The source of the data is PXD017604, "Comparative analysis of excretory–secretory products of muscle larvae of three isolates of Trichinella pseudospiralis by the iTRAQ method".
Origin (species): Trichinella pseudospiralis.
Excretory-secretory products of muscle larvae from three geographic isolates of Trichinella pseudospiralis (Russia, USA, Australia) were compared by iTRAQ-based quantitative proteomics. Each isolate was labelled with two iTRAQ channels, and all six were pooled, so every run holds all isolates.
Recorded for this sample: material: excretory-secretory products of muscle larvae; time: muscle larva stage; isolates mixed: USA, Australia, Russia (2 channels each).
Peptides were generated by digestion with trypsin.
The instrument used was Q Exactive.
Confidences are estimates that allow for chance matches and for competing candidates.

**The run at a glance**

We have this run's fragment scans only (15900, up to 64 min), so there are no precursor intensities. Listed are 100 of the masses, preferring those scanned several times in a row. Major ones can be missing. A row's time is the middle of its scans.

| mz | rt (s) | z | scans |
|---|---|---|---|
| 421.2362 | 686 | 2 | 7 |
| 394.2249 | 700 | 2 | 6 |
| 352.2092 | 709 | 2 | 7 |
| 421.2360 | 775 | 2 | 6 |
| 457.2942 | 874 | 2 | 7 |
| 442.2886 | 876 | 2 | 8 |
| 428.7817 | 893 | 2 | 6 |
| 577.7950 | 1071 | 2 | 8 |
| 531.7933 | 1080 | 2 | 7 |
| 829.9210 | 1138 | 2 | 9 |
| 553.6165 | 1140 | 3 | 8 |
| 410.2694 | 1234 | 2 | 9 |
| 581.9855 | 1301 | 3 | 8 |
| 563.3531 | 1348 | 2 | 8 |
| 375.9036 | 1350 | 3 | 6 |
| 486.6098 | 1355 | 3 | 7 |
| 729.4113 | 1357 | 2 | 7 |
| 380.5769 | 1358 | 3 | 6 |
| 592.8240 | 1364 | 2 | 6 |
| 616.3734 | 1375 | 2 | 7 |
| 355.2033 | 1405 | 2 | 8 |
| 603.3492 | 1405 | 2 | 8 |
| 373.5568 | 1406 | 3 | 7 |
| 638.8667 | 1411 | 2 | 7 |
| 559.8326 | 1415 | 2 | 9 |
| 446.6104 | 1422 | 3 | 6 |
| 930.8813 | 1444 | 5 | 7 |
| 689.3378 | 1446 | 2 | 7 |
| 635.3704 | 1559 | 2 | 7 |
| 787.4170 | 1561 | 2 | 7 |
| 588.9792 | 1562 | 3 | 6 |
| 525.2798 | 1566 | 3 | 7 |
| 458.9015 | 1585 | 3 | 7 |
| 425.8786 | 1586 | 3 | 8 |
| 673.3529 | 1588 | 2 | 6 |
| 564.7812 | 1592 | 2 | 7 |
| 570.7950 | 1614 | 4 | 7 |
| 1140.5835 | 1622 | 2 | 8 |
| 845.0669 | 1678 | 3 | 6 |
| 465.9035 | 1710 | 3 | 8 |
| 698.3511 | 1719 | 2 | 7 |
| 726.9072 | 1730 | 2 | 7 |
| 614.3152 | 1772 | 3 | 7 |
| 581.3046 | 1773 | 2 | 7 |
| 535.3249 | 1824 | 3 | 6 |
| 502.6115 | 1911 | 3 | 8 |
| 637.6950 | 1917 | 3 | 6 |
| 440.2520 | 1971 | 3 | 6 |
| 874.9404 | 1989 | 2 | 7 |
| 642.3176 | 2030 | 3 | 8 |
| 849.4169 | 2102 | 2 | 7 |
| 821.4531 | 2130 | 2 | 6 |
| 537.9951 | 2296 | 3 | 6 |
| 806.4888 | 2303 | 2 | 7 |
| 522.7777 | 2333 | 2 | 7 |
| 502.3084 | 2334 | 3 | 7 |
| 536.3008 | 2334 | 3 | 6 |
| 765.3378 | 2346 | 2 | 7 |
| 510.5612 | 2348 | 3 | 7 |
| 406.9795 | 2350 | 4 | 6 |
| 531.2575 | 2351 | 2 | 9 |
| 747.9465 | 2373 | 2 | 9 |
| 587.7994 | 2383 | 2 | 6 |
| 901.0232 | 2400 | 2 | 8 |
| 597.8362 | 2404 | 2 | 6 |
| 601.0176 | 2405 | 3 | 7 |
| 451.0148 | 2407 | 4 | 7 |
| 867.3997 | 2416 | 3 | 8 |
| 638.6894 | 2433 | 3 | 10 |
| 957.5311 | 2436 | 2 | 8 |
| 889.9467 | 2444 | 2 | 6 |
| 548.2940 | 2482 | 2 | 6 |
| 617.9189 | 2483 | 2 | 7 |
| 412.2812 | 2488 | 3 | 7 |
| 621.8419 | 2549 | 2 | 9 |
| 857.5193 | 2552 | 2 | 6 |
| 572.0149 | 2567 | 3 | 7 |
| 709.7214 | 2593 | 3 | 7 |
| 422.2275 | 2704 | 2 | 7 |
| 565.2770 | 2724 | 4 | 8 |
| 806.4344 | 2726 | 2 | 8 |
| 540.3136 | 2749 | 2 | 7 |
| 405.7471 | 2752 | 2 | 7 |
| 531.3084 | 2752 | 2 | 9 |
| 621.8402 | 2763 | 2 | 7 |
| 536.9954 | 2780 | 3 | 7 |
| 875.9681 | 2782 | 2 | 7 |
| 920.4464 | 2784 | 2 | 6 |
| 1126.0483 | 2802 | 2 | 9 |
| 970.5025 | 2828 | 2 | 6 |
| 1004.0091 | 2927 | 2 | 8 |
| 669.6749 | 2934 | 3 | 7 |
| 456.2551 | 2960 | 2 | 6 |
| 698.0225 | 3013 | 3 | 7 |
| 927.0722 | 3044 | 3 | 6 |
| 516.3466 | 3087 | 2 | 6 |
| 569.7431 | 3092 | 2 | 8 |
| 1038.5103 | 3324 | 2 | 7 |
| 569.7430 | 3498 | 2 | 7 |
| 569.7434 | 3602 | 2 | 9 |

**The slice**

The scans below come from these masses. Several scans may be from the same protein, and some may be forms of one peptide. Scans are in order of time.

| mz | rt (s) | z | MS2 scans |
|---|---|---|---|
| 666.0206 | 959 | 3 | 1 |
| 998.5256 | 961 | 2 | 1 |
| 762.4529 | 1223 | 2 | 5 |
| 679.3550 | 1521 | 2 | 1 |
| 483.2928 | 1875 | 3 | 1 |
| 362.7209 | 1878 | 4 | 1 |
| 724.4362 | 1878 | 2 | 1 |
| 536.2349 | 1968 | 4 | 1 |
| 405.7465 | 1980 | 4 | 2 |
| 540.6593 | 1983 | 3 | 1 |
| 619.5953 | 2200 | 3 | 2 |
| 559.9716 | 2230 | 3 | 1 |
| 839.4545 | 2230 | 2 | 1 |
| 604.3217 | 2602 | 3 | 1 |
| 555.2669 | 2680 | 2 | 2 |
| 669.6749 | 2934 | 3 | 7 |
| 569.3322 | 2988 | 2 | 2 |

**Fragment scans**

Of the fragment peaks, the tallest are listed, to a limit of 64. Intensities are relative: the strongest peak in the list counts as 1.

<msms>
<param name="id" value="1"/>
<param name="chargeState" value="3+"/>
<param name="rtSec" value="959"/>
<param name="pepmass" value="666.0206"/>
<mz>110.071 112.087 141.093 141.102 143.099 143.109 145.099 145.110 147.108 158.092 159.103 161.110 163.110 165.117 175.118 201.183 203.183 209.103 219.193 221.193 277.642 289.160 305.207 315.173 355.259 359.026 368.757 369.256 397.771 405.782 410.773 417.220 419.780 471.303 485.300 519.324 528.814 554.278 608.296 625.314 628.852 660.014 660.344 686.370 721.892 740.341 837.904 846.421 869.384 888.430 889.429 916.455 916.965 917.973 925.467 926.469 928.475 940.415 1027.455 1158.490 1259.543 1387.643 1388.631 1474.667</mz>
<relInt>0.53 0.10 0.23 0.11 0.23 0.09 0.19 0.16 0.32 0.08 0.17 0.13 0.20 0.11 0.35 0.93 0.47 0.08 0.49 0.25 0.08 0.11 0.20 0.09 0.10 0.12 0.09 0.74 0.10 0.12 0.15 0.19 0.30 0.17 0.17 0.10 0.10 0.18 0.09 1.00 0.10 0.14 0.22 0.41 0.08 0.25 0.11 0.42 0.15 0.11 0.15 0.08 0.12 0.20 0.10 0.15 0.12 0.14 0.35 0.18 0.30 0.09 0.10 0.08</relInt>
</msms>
Top hit: [iTRAQ8plex]-K[iTRAQ8plex]TMSAEDAHQNR (high, 99%)
Source protein: Onchocystatin (T4C_2626, A0A0V1JRV2)
Assignments:
m/z 110.071: H immonium
m/z 112.087: R-NH3 immonium
m/z 158.092: y1-NH3+
m/z 175.118: y1+
m/z 209.103: int. AH
m/z 277.642: y4++
m/z 289.160: y2+
m/z 369.256: b1++
m/z 410.773: b2-H2O++
m/z 417.220: y3+
m/z 419.780: b2++
m/z 485.300: b3++
m/z 528.814: b4++
m/z 554.278: y4+
m/z 608.296: y5-NH3+
m/z 625.314: y5+
m/z 628.852: b6++
m/z 660.014: p-H2O+++
m/z 660.344: p-NH3+++
m/z 686.370: b7++
m/z 721.892: b8++
m/z 740.341: y6+
m/z 869.384: y7+
m/z 940.415: y8+
m/z 1027.455: y9+
m/z 1158.490: y10+
m/z 1259.543: y11+

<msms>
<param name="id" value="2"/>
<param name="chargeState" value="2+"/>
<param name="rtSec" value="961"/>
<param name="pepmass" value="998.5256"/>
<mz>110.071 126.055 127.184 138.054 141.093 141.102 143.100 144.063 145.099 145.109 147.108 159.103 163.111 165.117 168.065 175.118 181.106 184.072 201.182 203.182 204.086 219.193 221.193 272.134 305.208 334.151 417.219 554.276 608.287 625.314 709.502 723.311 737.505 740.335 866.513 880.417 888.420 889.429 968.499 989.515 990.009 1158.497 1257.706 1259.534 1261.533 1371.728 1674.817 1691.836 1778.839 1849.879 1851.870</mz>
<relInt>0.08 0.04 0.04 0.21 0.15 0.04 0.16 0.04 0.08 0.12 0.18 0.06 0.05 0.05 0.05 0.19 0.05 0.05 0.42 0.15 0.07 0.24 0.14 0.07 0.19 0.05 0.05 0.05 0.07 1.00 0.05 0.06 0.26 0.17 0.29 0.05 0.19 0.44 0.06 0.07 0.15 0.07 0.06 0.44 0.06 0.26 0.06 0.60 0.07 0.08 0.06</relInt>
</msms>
The same neutral mass as scan 1, at another charge and at about the same time. Shared peaks include that scan's y1+, y3+, y4+, y5+, y6+, y10+ and y11+.
Top hit: [iTRAQ8plex]-K[iTRAQ8plex]TMSAEDAHQNR (high, 99%)
Source protein: Onchocystatin (T4C_2626, A0A0V1JRV2)
Assignments:
m/z 110.071: H immonium
m/z 175.118: y1+
m/z 272.134: y2-NH3+
m/z 417.219: y3+
m/z 554.276: y4+
m/z 608.287: y5-NH3+
m/z 625.314: y5+
m/z 709.502: a1+
m/z 723.311: y6-NH3+
m/z 737.505: b1+
m/z 740.335: y6+
m/z 989.515: p-H2O++
m/z 990.009: p-NH3++
m/z 1158.497: y10+
m/z 1259.534: y11+
m/z 1371.728: b7+

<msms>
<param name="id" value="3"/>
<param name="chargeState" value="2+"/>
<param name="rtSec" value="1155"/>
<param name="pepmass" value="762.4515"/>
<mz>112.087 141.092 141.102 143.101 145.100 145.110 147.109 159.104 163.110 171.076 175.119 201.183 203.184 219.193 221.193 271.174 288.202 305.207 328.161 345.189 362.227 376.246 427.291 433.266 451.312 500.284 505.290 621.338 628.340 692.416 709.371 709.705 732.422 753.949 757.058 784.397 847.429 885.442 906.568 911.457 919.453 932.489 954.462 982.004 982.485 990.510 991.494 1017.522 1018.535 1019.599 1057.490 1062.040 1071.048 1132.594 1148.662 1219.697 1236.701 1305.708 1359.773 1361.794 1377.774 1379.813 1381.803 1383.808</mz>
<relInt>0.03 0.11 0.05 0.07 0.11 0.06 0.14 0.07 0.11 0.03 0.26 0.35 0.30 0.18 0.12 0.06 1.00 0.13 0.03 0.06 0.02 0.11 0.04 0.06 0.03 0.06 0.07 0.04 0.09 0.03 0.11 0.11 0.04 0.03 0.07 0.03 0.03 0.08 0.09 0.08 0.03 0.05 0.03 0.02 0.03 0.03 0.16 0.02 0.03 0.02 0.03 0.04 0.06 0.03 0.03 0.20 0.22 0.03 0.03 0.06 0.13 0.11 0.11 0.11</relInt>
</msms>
Top hit: [iTRAQ8plex]-AESK[iTRAQ8plex]PDLR (low, 45%) / something else (low, 55%)
Source protein: Serine protease inhibitor Kazal-type 4 (SPINK4, A0A0V1IBM3), if the peptide is right
Assignments:
m/z 112.087: R-NH3 immonium
m/z 175.119: y1+
m/z 271.174: y2-NH3+
m/z 288.202: y2+
m/z 376.246: b1+
m/z 500.284: y4+
m/z 505.290: b2+
m/z 732.422: int. SK[iTRAQ8plex]PD
m/z 753.949: p-NH3++
m/z 1019.599: y6+
m/z 1148.662: y7+
m/z 1219.697: b6-NH3+
m/z 1236.701: b6+

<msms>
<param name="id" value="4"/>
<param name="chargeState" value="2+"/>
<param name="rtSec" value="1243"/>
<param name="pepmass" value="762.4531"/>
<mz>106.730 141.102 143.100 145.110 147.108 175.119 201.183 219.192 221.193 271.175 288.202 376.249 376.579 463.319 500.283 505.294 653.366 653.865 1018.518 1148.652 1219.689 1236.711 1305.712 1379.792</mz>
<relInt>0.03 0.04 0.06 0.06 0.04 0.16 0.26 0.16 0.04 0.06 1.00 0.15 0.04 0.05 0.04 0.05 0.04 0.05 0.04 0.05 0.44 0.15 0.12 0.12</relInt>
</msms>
Top hit: [iTRAQ8plex]-AESK[iTRAQ8plex]PDLR (fairly high, 85%) / something else (very low, 15%)
Source protein: Serine protease inhibitor Kazal-type 4 (SPINK4, A0A0V1IBM3)
Assignments:
m/z 175.119: y1+
m/z 271.175: y2-NH3+
m/z 288.202: y2+
m/z 376.249: b1+
m/z 500.283: y4+
m/z 505.294: b2+
m/z 1148.652: y7+
m/z 1219.689: b6-NH3+
m/z 1236.711: b6+

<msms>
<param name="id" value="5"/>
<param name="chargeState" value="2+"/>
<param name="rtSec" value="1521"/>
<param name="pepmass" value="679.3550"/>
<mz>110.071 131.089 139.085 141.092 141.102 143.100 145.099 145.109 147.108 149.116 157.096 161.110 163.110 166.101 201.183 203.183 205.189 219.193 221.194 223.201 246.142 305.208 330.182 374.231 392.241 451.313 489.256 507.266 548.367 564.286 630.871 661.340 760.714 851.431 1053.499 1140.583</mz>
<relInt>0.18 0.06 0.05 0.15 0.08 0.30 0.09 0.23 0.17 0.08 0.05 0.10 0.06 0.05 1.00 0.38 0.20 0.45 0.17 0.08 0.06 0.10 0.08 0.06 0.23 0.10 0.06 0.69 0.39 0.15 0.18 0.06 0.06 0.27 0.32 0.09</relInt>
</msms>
Top hit: [iTRAQ8plex]-SDGPC[Methylthio]PK[iTRAQ8plex] (high, 99%)
Source protein: Serine protease inhibitor Kazal-type 4 (SPINK4, A0A0V1IBM3)
Assignments:
m/z 305.208: tag ion
m/z 392.241: b1+
m/z 451.313: y1+
m/z 489.256: b2-H2O+
m/z 507.266: b2+
m/z 548.367: y2+
m/z 564.286: b3+
m/z 661.340: b4+
m/z 851.431: y5+

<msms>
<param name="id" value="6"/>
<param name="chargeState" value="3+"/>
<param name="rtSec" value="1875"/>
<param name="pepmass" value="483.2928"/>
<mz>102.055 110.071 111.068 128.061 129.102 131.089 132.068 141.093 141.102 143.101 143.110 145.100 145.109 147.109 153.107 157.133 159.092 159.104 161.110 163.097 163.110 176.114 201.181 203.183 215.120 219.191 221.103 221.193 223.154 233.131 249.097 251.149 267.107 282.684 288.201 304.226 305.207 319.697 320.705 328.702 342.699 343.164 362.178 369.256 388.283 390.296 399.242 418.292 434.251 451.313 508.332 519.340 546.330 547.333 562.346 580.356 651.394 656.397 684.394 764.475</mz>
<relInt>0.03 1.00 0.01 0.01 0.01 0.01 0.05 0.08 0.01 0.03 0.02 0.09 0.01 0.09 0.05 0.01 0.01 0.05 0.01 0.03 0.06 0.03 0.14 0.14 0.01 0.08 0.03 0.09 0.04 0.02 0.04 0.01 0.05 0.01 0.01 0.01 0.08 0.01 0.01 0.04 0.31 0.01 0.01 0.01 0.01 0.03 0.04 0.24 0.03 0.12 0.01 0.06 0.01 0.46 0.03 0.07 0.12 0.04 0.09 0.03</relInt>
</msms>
Top hit: [iTRAQ8plex]-LEHLAEK[iTRAQ8plex] (high, 99%)
Source protein: Alpha-actinin, sarcomeric (Actn, A0A0V1IG43)
Assignments:
m/z 102.055: E immonium
m/z 110.071: H immonium
m/z 223.154: int. HL-CO
m/z 249.097: int. EH-H2O
m/z 251.149: int. HL
m/z 267.107: int. EH
m/z 305.207: tag ion
m/z 342.699: b3++
m/z 390.296: a1+
m/z 399.242: b4++
m/z 418.292: b1+
m/z 451.313: y1+
m/z 519.340: a2+
m/z 547.333: b2+
m/z 562.346: y2-H2O+
m/z 580.356: y2+
m/z 651.394: y3+
m/z 656.397: a3+
m/z 684.394: b3+
m/z 764.475: y4+

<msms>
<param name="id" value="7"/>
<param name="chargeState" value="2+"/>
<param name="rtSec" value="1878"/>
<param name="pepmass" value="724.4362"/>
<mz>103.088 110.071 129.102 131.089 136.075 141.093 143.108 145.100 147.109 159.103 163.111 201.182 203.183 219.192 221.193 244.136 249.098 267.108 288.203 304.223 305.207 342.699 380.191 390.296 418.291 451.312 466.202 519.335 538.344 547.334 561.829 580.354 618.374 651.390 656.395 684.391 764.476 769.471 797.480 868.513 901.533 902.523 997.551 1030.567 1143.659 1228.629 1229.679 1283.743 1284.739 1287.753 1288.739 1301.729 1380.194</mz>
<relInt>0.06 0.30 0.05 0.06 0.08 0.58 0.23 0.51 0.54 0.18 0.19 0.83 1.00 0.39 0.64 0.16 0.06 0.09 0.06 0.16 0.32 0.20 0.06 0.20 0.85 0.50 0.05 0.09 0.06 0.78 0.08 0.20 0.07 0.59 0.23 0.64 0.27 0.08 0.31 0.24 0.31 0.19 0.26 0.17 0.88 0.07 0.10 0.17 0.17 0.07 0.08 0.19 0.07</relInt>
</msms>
Same neutral mass as scan 6, at another charge and at about the same time. Recurring here: that scan's b1+, b2+, b3+, y1+, y2+, y3+ and y4+.
Top hit: [iTRAQ8plex]-LEHLAEK[iTRAQ8plex] (high, 99%)
Source protein: Alpha-actinin, sarcomeric (Actn, A0A0V1IG43)
Assignments:
m/z 110.071: H immonium
m/z 249.098: int. EH-H2O
m/z 267.108: int. EH
m/z 305.207: tag ion
m/z 380.191: int. EHL
m/z 390.296: a1+
m/z 418.291: b1+
m/z 451.312: y1+
m/z 519.335: a2+
m/z 547.334: b2+
m/z 580.354: y2+
m/z 651.390: y3+
m/z 656.395: a3+
m/z 684.391: b3+
m/z 764.476: y4+
m/z 797.480: b4+
m/z 868.513: b5+
m/z 901.533: y5+
m/z 997.551: b6+
m/z 1030.567: y6+

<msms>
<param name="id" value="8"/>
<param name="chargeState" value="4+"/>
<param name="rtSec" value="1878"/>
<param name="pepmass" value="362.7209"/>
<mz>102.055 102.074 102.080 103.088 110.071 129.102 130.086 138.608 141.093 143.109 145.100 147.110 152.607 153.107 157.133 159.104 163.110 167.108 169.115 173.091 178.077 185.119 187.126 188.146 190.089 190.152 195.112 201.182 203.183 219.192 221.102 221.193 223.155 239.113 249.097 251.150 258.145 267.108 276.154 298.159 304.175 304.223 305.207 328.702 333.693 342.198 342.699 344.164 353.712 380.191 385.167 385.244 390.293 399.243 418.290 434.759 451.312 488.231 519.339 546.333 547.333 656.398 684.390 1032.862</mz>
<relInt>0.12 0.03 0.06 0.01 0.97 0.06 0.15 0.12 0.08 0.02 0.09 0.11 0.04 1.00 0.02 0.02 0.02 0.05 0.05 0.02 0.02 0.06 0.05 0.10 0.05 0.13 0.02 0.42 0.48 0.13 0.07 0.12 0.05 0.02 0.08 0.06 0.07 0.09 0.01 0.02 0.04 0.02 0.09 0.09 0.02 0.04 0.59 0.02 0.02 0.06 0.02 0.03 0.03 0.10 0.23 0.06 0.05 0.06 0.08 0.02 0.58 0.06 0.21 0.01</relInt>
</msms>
Same neutral mass as scan 6, in a different charge state and at about the same time. Shared peaks include that scan's b1+, b2+, b3+, b3++, b4++ and y1+.
Top hit: [iTRAQ8plex]-LEHLAEK[iTRAQ8plex] (fairly high, 95%)
Source protein: Alpha-actinin, sarcomeric (Actn, A0A0V1IG43)
Assignments:
m/z 102.055: E immonium
m/z 110.071: H immonium
m/z 305.207: tag ion
m/z 333.693: b3-H2O++
m/z 342.699: b3++
m/z 380.191: int. EHL
m/z 390.293: a1+
m/z 399.243: b4++
m/z 418.290: b1+
m/z 434.759: b5++
m/z 451.312: y1+
m/z 519.339: a2+
m/z 547.333: b2+
m/z 656.398: a3+
m/z 684.390: b3+

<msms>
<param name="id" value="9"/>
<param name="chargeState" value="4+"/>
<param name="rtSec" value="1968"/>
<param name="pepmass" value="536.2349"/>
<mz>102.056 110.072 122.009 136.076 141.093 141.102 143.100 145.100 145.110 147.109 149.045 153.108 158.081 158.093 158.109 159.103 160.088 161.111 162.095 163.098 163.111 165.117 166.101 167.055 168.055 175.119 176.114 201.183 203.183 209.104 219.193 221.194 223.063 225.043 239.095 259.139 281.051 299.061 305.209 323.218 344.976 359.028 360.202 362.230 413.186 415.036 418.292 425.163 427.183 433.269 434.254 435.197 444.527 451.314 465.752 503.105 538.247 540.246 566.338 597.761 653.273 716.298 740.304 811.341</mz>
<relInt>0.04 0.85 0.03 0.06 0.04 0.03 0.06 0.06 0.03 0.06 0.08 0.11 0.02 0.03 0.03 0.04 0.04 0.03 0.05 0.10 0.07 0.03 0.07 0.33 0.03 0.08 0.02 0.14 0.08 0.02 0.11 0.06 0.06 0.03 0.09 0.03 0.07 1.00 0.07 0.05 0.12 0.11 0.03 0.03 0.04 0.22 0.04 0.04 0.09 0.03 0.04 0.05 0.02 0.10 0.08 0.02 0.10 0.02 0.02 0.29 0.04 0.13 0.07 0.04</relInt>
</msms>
Top hit: [iTRAQ8plex]-EREPNC[Methylthio]DHASDIC[Methylthio]TR (high, 99%)
Source protein: Serine protease inhibitor Kazal-type 4 (SPINK4, A0A0V1IBM3)
Assignments:
m/z 102.056: E immonium
m/z 110.072: H immonium
m/z 158.093: y1-NH3+
m/z 175.119: y1+
m/z 259.139: y2-NH3+
m/z 360.202: b3++
m/z 425.163: y3+
m/z 434.254: b1+
m/z 444.527: b8+++
m/z 465.752: b5++
m/z 538.247: y4+
m/z 540.246: b6++
m/z 597.761: b7++
m/z 653.273: y5+
m/z 740.304: y6+
m/z 811.341: y7+

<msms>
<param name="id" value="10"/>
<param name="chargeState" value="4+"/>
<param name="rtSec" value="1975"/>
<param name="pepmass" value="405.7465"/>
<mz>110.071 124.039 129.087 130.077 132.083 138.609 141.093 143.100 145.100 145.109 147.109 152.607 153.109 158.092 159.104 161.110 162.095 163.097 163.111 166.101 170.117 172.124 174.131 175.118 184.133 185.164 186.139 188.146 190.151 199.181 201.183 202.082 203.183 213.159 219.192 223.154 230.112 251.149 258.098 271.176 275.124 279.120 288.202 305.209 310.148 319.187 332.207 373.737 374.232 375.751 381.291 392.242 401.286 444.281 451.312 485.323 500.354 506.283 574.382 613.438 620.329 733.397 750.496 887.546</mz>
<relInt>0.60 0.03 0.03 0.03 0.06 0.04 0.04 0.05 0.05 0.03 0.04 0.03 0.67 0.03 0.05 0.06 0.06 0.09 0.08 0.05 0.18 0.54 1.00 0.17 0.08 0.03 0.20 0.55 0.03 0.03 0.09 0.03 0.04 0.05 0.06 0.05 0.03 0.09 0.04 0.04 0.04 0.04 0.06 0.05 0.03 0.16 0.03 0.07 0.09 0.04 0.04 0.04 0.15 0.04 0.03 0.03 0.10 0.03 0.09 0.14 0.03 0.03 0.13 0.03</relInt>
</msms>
Top hit: [iTRAQ8plex]-SNNLHHLVLIR (high, 99%)
Source protein: Onchocystatin (T4C_2626, A0A0V1JRV2)
Assignments:
m/z 110.071: H immonium
m/z 158.092: y1-NH3+
m/z 175.118: y1+
m/z 271.176: y2-NH3+
m/z 288.202: y2+
m/z 375.751: y6++
m/z 392.242: b1+
m/z 401.286: y3+
m/z 444.281: y7++
m/z 500.354: y4+
m/z 506.283: b2+
m/z 613.438: y5+
m/z 620.329: b3+
m/z 750.496: y6+
m/z 887.546: y7+

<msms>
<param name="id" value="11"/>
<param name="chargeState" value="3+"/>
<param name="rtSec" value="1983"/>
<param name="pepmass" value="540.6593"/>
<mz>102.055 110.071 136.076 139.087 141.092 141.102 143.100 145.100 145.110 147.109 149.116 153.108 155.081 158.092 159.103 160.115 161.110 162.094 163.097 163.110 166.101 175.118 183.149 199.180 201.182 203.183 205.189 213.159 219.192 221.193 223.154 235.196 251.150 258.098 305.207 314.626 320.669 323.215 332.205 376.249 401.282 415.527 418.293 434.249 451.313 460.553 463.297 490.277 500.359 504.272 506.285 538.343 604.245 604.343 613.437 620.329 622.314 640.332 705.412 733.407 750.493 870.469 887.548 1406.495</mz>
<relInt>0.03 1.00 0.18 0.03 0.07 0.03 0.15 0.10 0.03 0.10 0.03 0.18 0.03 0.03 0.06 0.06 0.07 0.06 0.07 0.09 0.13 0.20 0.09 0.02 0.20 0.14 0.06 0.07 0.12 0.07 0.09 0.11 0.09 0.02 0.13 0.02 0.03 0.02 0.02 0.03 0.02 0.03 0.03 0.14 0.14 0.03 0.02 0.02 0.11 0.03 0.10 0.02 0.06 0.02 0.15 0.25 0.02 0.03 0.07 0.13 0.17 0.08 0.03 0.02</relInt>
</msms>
The same neutral mass as scan 10, at another charge and at about the same time. Shared peaks include that scan's b2+, b3+, y1+, y3+, y4+, y5+, y6+ and y7+.
Top hit: [iTRAQ8plex]-SNNLHHLVLIR (high, 99%)
Source protein: Onchocystatin (T4C_2626, A0A0V1JRV2)
Assignments:
m/z 110.071: H immonium
m/z 158.092: y1-NH3+
m/z 175.118: y1+
m/z 401.282: y3+
m/z 500.359: y4+
m/z 504.272: b6++
m/z 506.285: b2+
m/z 613.437: y5+
m/z 620.329: b3+
m/z 705.412: a4+
m/z 733.407: b4+
m/z 750.493: y6+
m/z 870.469: b5+
m/z 887.548: y7+

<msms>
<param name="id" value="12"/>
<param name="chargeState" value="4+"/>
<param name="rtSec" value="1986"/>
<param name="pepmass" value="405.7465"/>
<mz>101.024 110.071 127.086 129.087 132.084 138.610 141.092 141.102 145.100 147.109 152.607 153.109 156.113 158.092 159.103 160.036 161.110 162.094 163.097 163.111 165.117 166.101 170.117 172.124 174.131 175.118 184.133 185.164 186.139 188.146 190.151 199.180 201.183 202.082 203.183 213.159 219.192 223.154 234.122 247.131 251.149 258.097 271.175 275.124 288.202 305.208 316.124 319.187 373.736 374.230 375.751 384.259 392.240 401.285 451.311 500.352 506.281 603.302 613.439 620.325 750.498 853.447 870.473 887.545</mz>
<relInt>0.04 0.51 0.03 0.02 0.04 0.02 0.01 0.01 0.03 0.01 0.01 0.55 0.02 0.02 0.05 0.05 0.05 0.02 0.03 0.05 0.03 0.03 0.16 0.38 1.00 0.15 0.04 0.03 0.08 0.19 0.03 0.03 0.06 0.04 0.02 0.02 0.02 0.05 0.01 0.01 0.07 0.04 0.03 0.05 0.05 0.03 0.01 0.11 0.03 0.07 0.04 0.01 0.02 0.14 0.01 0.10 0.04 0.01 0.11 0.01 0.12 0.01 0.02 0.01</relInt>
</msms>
The same precursor as scan 10 and at about the same time. The peaks in common include that scan's y1+, y2+, y3+, y4+, y5+, y6+, y6++ and y7+.
Top hit: [iTRAQ8plex]-SNNLHHLVLIR (high, 99%)
Source protein: Onchocystatin (T4C_2626, A0A0V1JRV2)
Assignments:
m/z 110.071: H immonium
m/z 158.092: y1-NH3+
m/z 175.118: y1+
m/z 271.175: y2-NH3+
m/z 288.202: y2+
m/z 375.751: y6++
m/z 384.259: y3-NH3+
m/z 392.240: b1+
m/z 401.285: y3+
m/z 500.352: y4+
m/z 506.281: b2+
m/z 603.302: b3-NH3+
m/z 613.439: y5+
m/z 620.325: b3+
m/z 750.498: y6+
m/z 853.447: b5-NH3+
m/z 870.473: b5+
m/z 887.545: y7+

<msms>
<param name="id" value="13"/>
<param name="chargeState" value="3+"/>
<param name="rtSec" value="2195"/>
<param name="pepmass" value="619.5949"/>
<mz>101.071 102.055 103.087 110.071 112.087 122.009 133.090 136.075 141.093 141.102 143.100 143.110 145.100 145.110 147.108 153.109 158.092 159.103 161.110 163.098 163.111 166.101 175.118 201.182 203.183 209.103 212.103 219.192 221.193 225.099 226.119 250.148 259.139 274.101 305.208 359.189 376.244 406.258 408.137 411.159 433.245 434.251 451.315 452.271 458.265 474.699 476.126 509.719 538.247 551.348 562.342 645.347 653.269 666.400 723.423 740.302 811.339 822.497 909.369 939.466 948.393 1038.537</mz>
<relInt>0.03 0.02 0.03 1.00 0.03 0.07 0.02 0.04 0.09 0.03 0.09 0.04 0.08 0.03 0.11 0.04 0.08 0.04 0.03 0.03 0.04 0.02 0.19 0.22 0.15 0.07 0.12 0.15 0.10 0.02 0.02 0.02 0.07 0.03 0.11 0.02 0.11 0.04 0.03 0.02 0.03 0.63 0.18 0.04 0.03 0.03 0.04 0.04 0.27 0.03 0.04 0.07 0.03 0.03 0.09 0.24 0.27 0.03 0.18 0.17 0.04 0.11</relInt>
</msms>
Compared with scan 9, this peptide measures about 285.15 Da lighter. Shared peaks include that scan's b1+, y1+, y4+, y5+, y6+ and y7+.
Top hit: [iTRAQ8plex]-EPNC[Methylthio]DHASDIC[Methylthio]TR (high, 98%)
Source protein: Serine protease inhibitor Kazal-type 4 (SPINK4, A0A0V1IBM3)
Assignments:
m/z 102.055: E immonium
m/z 110.071: H immonium
m/z 112.087: R-NH3 immonium
m/z 158.092: y1-NH3+
m/z 175.118: y1+
m/z 209.103: int. HA
m/z 212.103: int. PN
m/z 259.139: y2-NH3+
m/z 274.101: int. ASD
m/z 305.208: tag ion
m/z 406.258: a1+
m/z 408.137: y3-NH3+
m/z 411.159: int. DHAS
m/z 434.251: b1+
m/z 474.699: y8++
m/z 476.126: int. PNC[Methylthio]D
m/z 538.247: y4+
m/z 645.347: b3+
m/z 653.269: y5+
m/z 740.302: y6+
m/z 811.339: y7+
m/z 909.369: b5+
m/z 948.393: y8+

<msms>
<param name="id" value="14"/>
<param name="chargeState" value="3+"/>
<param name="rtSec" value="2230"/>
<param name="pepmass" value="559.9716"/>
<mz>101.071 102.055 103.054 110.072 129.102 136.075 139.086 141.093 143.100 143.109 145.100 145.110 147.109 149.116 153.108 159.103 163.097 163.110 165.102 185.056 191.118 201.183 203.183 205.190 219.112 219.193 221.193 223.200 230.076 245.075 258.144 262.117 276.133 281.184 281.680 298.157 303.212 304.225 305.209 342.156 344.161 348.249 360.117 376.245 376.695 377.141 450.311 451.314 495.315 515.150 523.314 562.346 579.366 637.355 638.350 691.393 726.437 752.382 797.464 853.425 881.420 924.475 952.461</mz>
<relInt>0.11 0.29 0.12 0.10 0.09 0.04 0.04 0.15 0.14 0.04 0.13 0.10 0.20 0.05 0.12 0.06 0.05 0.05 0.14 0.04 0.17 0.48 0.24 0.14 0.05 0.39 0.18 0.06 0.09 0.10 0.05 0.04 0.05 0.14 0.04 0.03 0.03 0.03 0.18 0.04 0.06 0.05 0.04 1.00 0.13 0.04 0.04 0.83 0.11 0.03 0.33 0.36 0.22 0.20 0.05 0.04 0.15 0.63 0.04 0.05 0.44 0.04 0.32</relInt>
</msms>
Top hit: [iTRAQ8plex]-AFNDEAFQK[iTRAQ8plex] (high, 99%)
Source protein: Transforming growth factor-beta-induced protein ig-h3 (TGFBI, A0A0V1DUZ8)
Assignments:
m/z 101.071: Q immonium
m/z 102.055: E immonium
m/z 191.118: int. AF-CO
m/z 219.112: int. AF
m/z 230.076: int. ND
m/z 245.075: int. DE
m/z 262.117: int. FN
m/z 276.133: int. FQ
m/z 281.680: y2-NH3++
m/z 305.209: tag ion
m/z 348.249: a1+
m/z 376.245: b1+
m/z 377.141: int. FND
m/z 451.314: y1+
m/z 495.315: a2+
m/z 523.314: b2+
m/z 562.346: y2-NH3+
m/z 579.366: y2+
m/z 637.355: b3+
m/z 726.437: y3+
m/z 752.382: b4+
m/z 853.425: a5+
m/z 881.420: b5+
m/z 952.461: b6+

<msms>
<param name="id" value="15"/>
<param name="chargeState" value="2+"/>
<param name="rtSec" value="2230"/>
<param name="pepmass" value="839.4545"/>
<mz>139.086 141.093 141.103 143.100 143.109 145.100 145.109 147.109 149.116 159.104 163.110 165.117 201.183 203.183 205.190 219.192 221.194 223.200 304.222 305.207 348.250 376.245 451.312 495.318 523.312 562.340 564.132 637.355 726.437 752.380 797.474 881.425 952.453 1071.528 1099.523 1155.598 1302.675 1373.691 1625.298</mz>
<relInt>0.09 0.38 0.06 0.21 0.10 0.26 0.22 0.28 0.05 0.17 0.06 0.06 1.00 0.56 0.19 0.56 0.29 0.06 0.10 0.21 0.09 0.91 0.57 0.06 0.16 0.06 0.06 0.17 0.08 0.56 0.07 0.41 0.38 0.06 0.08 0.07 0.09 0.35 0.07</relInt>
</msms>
Same neutral mass as scan 14, at another charge and at about the same time. Recurring here: scan 14's b1+, b2+, b3+, b4+, b5+, b6+, y1+ and y3+.
Top hit: [iTRAQ8plex]-AFNDEAFQK[iTRAQ8plex] (high, 99%)
Source protein: Transforming growth factor-beta-induced protein ig-h3 (TGFBI, A0A0V1DUZ8)
Assignments:
m/z 305.207: tag ion
m/z 348.250: a1+
m/z 376.245: b1+
m/z 451.312: y1+
m/z 495.318: a2+
m/z 523.312: b2+
m/z 562.340: y2-NH3+
m/z 637.355: b3+
m/z 726.437: y3+
m/z 752.380: b4+
m/z 797.474: y4+
m/z 881.425: b5+
m/z 952.453: b6+
m/z 1071.528: a7+
m/z 1099.523: b7+
m/z 1155.598: y7+

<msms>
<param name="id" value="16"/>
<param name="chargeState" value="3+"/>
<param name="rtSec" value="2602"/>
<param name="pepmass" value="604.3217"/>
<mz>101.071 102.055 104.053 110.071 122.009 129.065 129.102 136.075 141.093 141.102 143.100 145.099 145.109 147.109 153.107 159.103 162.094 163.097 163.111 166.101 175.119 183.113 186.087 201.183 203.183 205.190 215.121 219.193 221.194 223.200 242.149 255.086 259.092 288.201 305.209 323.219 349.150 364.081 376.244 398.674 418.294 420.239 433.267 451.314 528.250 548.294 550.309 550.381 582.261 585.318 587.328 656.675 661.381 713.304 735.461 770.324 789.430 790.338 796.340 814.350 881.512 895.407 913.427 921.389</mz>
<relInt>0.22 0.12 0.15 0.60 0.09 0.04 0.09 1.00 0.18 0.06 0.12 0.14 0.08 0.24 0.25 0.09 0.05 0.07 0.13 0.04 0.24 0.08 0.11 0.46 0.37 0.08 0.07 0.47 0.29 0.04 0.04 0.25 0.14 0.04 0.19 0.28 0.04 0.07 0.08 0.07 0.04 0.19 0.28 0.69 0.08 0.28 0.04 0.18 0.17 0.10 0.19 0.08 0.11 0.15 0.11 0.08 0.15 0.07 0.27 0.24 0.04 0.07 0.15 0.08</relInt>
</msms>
Top hit: [iTRAQ8plex]-QC[Methylthio]MTVYGQVK[iTRAQ8plex] (high, 98%)
Source protein: Transthyretin-like protein 46 (ttr-46, A0A0V1JIY3)
Assignments:
m/z 101.071: Q immonium
m/z 104.053: M immonium
m/z 136.075: Y immonium
m/z 305.209: tag ion
m/z 349.150: int. YGQ
m/z 433.267: b1+
m/z 451.314: y1+
m/z 550.381: y2+
m/z 582.261: b2+
m/z 713.304: b3+
m/z 735.461: y4+
m/z 796.340: b4-H2O+
m/z 814.350: b4+
m/z 895.407: b5-H2O+

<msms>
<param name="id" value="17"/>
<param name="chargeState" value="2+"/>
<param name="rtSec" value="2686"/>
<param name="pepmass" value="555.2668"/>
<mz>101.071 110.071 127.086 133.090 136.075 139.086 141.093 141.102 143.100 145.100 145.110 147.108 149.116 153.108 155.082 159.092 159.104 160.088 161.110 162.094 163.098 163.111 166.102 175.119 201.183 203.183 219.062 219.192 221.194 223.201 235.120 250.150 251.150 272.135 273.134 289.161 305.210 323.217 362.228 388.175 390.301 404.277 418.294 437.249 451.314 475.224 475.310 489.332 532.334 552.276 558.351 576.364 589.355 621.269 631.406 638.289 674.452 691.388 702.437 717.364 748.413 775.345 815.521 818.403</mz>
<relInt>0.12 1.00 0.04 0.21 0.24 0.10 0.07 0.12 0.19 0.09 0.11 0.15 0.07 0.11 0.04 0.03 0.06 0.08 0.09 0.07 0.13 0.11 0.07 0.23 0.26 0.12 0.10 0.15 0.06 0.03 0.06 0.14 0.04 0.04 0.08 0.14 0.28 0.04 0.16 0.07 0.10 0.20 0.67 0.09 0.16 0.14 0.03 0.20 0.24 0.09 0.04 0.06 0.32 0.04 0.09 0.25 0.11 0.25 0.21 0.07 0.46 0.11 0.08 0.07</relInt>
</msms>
Top hit: [iTRAQ8plex]-IASDGPC[Methylthio]P (fairly high, 95%)
Source protein: Serine protease inhibitor Kazal-type 4 (SPINK4, A0A0V1IBM3)
Assignments:
m/z 305.210: tag ion
m/z 390.301: a1+
m/z 418.294: b1+
m/z 489.332: b2+
m/z 558.351: b3-H2O+
m/z 576.364: b3+
m/z 691.388: b4+
m/z 748.413: b5+

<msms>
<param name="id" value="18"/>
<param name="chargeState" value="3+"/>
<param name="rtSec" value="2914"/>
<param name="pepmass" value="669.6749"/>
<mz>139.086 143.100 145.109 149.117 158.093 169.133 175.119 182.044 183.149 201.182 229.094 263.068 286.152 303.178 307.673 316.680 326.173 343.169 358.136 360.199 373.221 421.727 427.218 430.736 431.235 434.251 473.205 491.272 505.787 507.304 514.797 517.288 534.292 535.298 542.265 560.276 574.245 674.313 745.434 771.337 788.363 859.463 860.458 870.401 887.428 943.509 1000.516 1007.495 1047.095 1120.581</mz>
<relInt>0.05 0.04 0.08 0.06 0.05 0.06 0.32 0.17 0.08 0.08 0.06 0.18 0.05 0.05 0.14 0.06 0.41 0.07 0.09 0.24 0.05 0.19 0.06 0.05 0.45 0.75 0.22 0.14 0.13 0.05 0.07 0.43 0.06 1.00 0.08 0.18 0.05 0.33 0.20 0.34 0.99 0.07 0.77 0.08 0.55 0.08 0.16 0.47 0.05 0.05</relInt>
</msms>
Top hit: no reliable match

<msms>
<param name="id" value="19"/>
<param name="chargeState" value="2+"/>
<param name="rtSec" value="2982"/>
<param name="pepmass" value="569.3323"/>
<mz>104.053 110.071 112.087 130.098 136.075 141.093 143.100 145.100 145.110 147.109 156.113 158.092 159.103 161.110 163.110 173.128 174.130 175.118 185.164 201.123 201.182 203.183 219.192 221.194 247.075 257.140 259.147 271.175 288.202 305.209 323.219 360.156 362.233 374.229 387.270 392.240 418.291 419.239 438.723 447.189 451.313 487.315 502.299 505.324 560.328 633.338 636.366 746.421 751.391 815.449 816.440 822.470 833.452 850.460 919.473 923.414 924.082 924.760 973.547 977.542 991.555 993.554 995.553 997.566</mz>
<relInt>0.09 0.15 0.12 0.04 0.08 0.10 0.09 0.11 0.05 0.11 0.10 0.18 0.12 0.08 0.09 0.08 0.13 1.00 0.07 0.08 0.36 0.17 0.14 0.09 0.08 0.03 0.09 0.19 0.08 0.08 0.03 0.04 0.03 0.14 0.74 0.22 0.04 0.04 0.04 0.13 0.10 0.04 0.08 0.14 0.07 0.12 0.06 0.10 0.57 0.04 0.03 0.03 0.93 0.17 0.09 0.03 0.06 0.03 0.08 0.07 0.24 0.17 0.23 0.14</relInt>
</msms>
Top hit: [iTRAQ8plex]-SLMDVLR (high, 99%)
Source protein: Transforming growth factor-beta-induced protein ig-h3 (TGFBI, A0A0V1DUZ8)
Assignments:
m/z 104.053: M immonium
m/z 112.087: R-NH3 immonium
m/z 158.092: y1-NH3+
m/z 175.118: y1+
m/z 247.075: int. MD
m/z 271.175: y2-NH3+
m/z 288.202: y2+
m/z 305.209: tag ion
m/z 360.156: int. LMD
m/z 387.270: y3+
m/z 392.240: b1+
m/z 487.315: b2-H2O+
m/z 502.299: y4+
m/z 505.324: b2+
m/z 560.328: p-H2O++
m/z 633.338: y5+
m/z 636.366: b3+
m/z 746.421: y6+
m/z 751.391: b4+
m/z 822.470: a5+
m/z 850.460: b5+

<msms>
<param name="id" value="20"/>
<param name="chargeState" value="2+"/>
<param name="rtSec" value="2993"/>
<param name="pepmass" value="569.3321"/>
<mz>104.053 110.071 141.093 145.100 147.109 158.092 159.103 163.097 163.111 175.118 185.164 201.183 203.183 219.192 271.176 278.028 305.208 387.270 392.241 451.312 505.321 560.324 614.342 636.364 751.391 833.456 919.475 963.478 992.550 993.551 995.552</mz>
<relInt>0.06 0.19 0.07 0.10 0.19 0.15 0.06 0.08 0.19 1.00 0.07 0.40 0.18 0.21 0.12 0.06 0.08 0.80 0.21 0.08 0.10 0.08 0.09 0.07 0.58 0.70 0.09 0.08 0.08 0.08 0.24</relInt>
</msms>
Same precursor as scan 19 and at about the same time. Shared peaks include scan 19's b1+, b2+, b3+, b4+, y1+ and y3+.
Top hit: [iTRAQ8plex]-SLMDVLR (fairly high, 85%) / something else (very low, 15%)
Source protein: Transforming growth factor-beta-induced protein ig-h3 (TGFBI, A0A0V1DUZ8)
Assignments:
m/z 104.053: M immonium
m/z 158.092: y1-NH3+
m/z 175.118: y1+
m/z 271.176: y2-NH3+
m/z 305.208: tag ion
m/z 387.270: y3+
m/z 392.241: b1+
m/z 505.321: b2+
m/z 560.324: p-H2O++
m/z 636.364: b3+
m/z 751.391: b4+

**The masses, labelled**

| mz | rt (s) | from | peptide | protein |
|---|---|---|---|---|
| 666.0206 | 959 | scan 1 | [iTRAQ8plex]-K[iTRAQ8plex]TMSAEDAHQNR | Onchocystatin (A0A0V1JRV2) |
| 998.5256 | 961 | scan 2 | [iTRAQ8plex]-K[iTRAQ8plex]TMSAEDAHQNR | Onchocystatin (A0A0V1JRV2) |
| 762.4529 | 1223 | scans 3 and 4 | [iTRAQ8plex]-AESK[iTRAQ8plex]PDLR | SPINK4 |
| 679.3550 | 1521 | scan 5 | [iTRAQ8plex]-SDGPC[Methylthio]PK[iTRAQ8plex] | SPINK4 |
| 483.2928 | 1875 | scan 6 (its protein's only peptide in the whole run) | [iTRAQ8plex]-LEHLAEK[iTRAQ8plex] | Actn (rests on one peptide) |
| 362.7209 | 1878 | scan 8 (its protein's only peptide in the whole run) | [iTRAQ8plex]-LEHLAEK[iTRAQ8plex] | Actn (rests on one peptide) |
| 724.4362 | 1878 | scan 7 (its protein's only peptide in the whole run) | [iTRAQ8plex]-LEHLAEK[iTRAQ8plex] | Actn (rests on one peptide) |
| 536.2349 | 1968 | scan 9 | [iTRAQ8plex]-EREPNC[Methylthio]DHASDIC[Methylthio]TR | SPINK4 |
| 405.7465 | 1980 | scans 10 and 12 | [iTRAQ8plex]-SNNLHHLVLIR | Onchocystatin (A0A0V1JRV2) |
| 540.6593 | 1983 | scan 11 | [iTRAQ8plex]-SNNLHHLVLIR | Onchocystatin (A0A0V1JRV2) |
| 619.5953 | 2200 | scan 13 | [iTRAQ8plex]-EPNC[Methylthio]DHASDIC[Methylthio]TR | SPINK4 |
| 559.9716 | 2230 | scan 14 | [iTRAQ8plex]-AFNDEAFQK[iTRAQ8plex] | TGFBI |
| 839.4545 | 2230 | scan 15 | [iTRAQ8plex]-AFNDEAFQK[iTRAQ8plex] | TGFBI |
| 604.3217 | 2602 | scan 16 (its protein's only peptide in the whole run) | [iTRAQ8plex]-QC[Methylthio]MTVYGQVK[iTRAQ8plex] | ttr-46 (rests on one peptide) |
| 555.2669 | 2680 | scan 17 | [iTRAQ8plex]-IASDGPC[Methylthio]P | SPINK4 |
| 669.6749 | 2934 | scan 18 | unlabelled | - |
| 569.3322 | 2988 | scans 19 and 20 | [iTRAQ8plex]-SLMDVLR | TGFBI |

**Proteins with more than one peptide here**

- Scans 1, 2, 10, 11 and 12: 2 peptides of Onchocystatin (T4C_2626, A0A0V1JRV2). These scans cover residues 115-125 and 153-164 of its 207 residues.
- Scans 4, 5, 9, 13 and 17: 5 peptides of Serine protease inhibitor Kazal-type 4 (SPINK4, A0A0V1IBM3). These scans cover residues 68-82 and 106-122 of its 122 residues. Scan 3 may belong here too.
- Scans 14, 15, 19 and 20: 2 peptides of Transforming growth factor-beta-induced protein ig-h3 (TGFBI, A0A0V1DUZ8). These scans cover residues 338-346 and 569-575 of its 739 residues.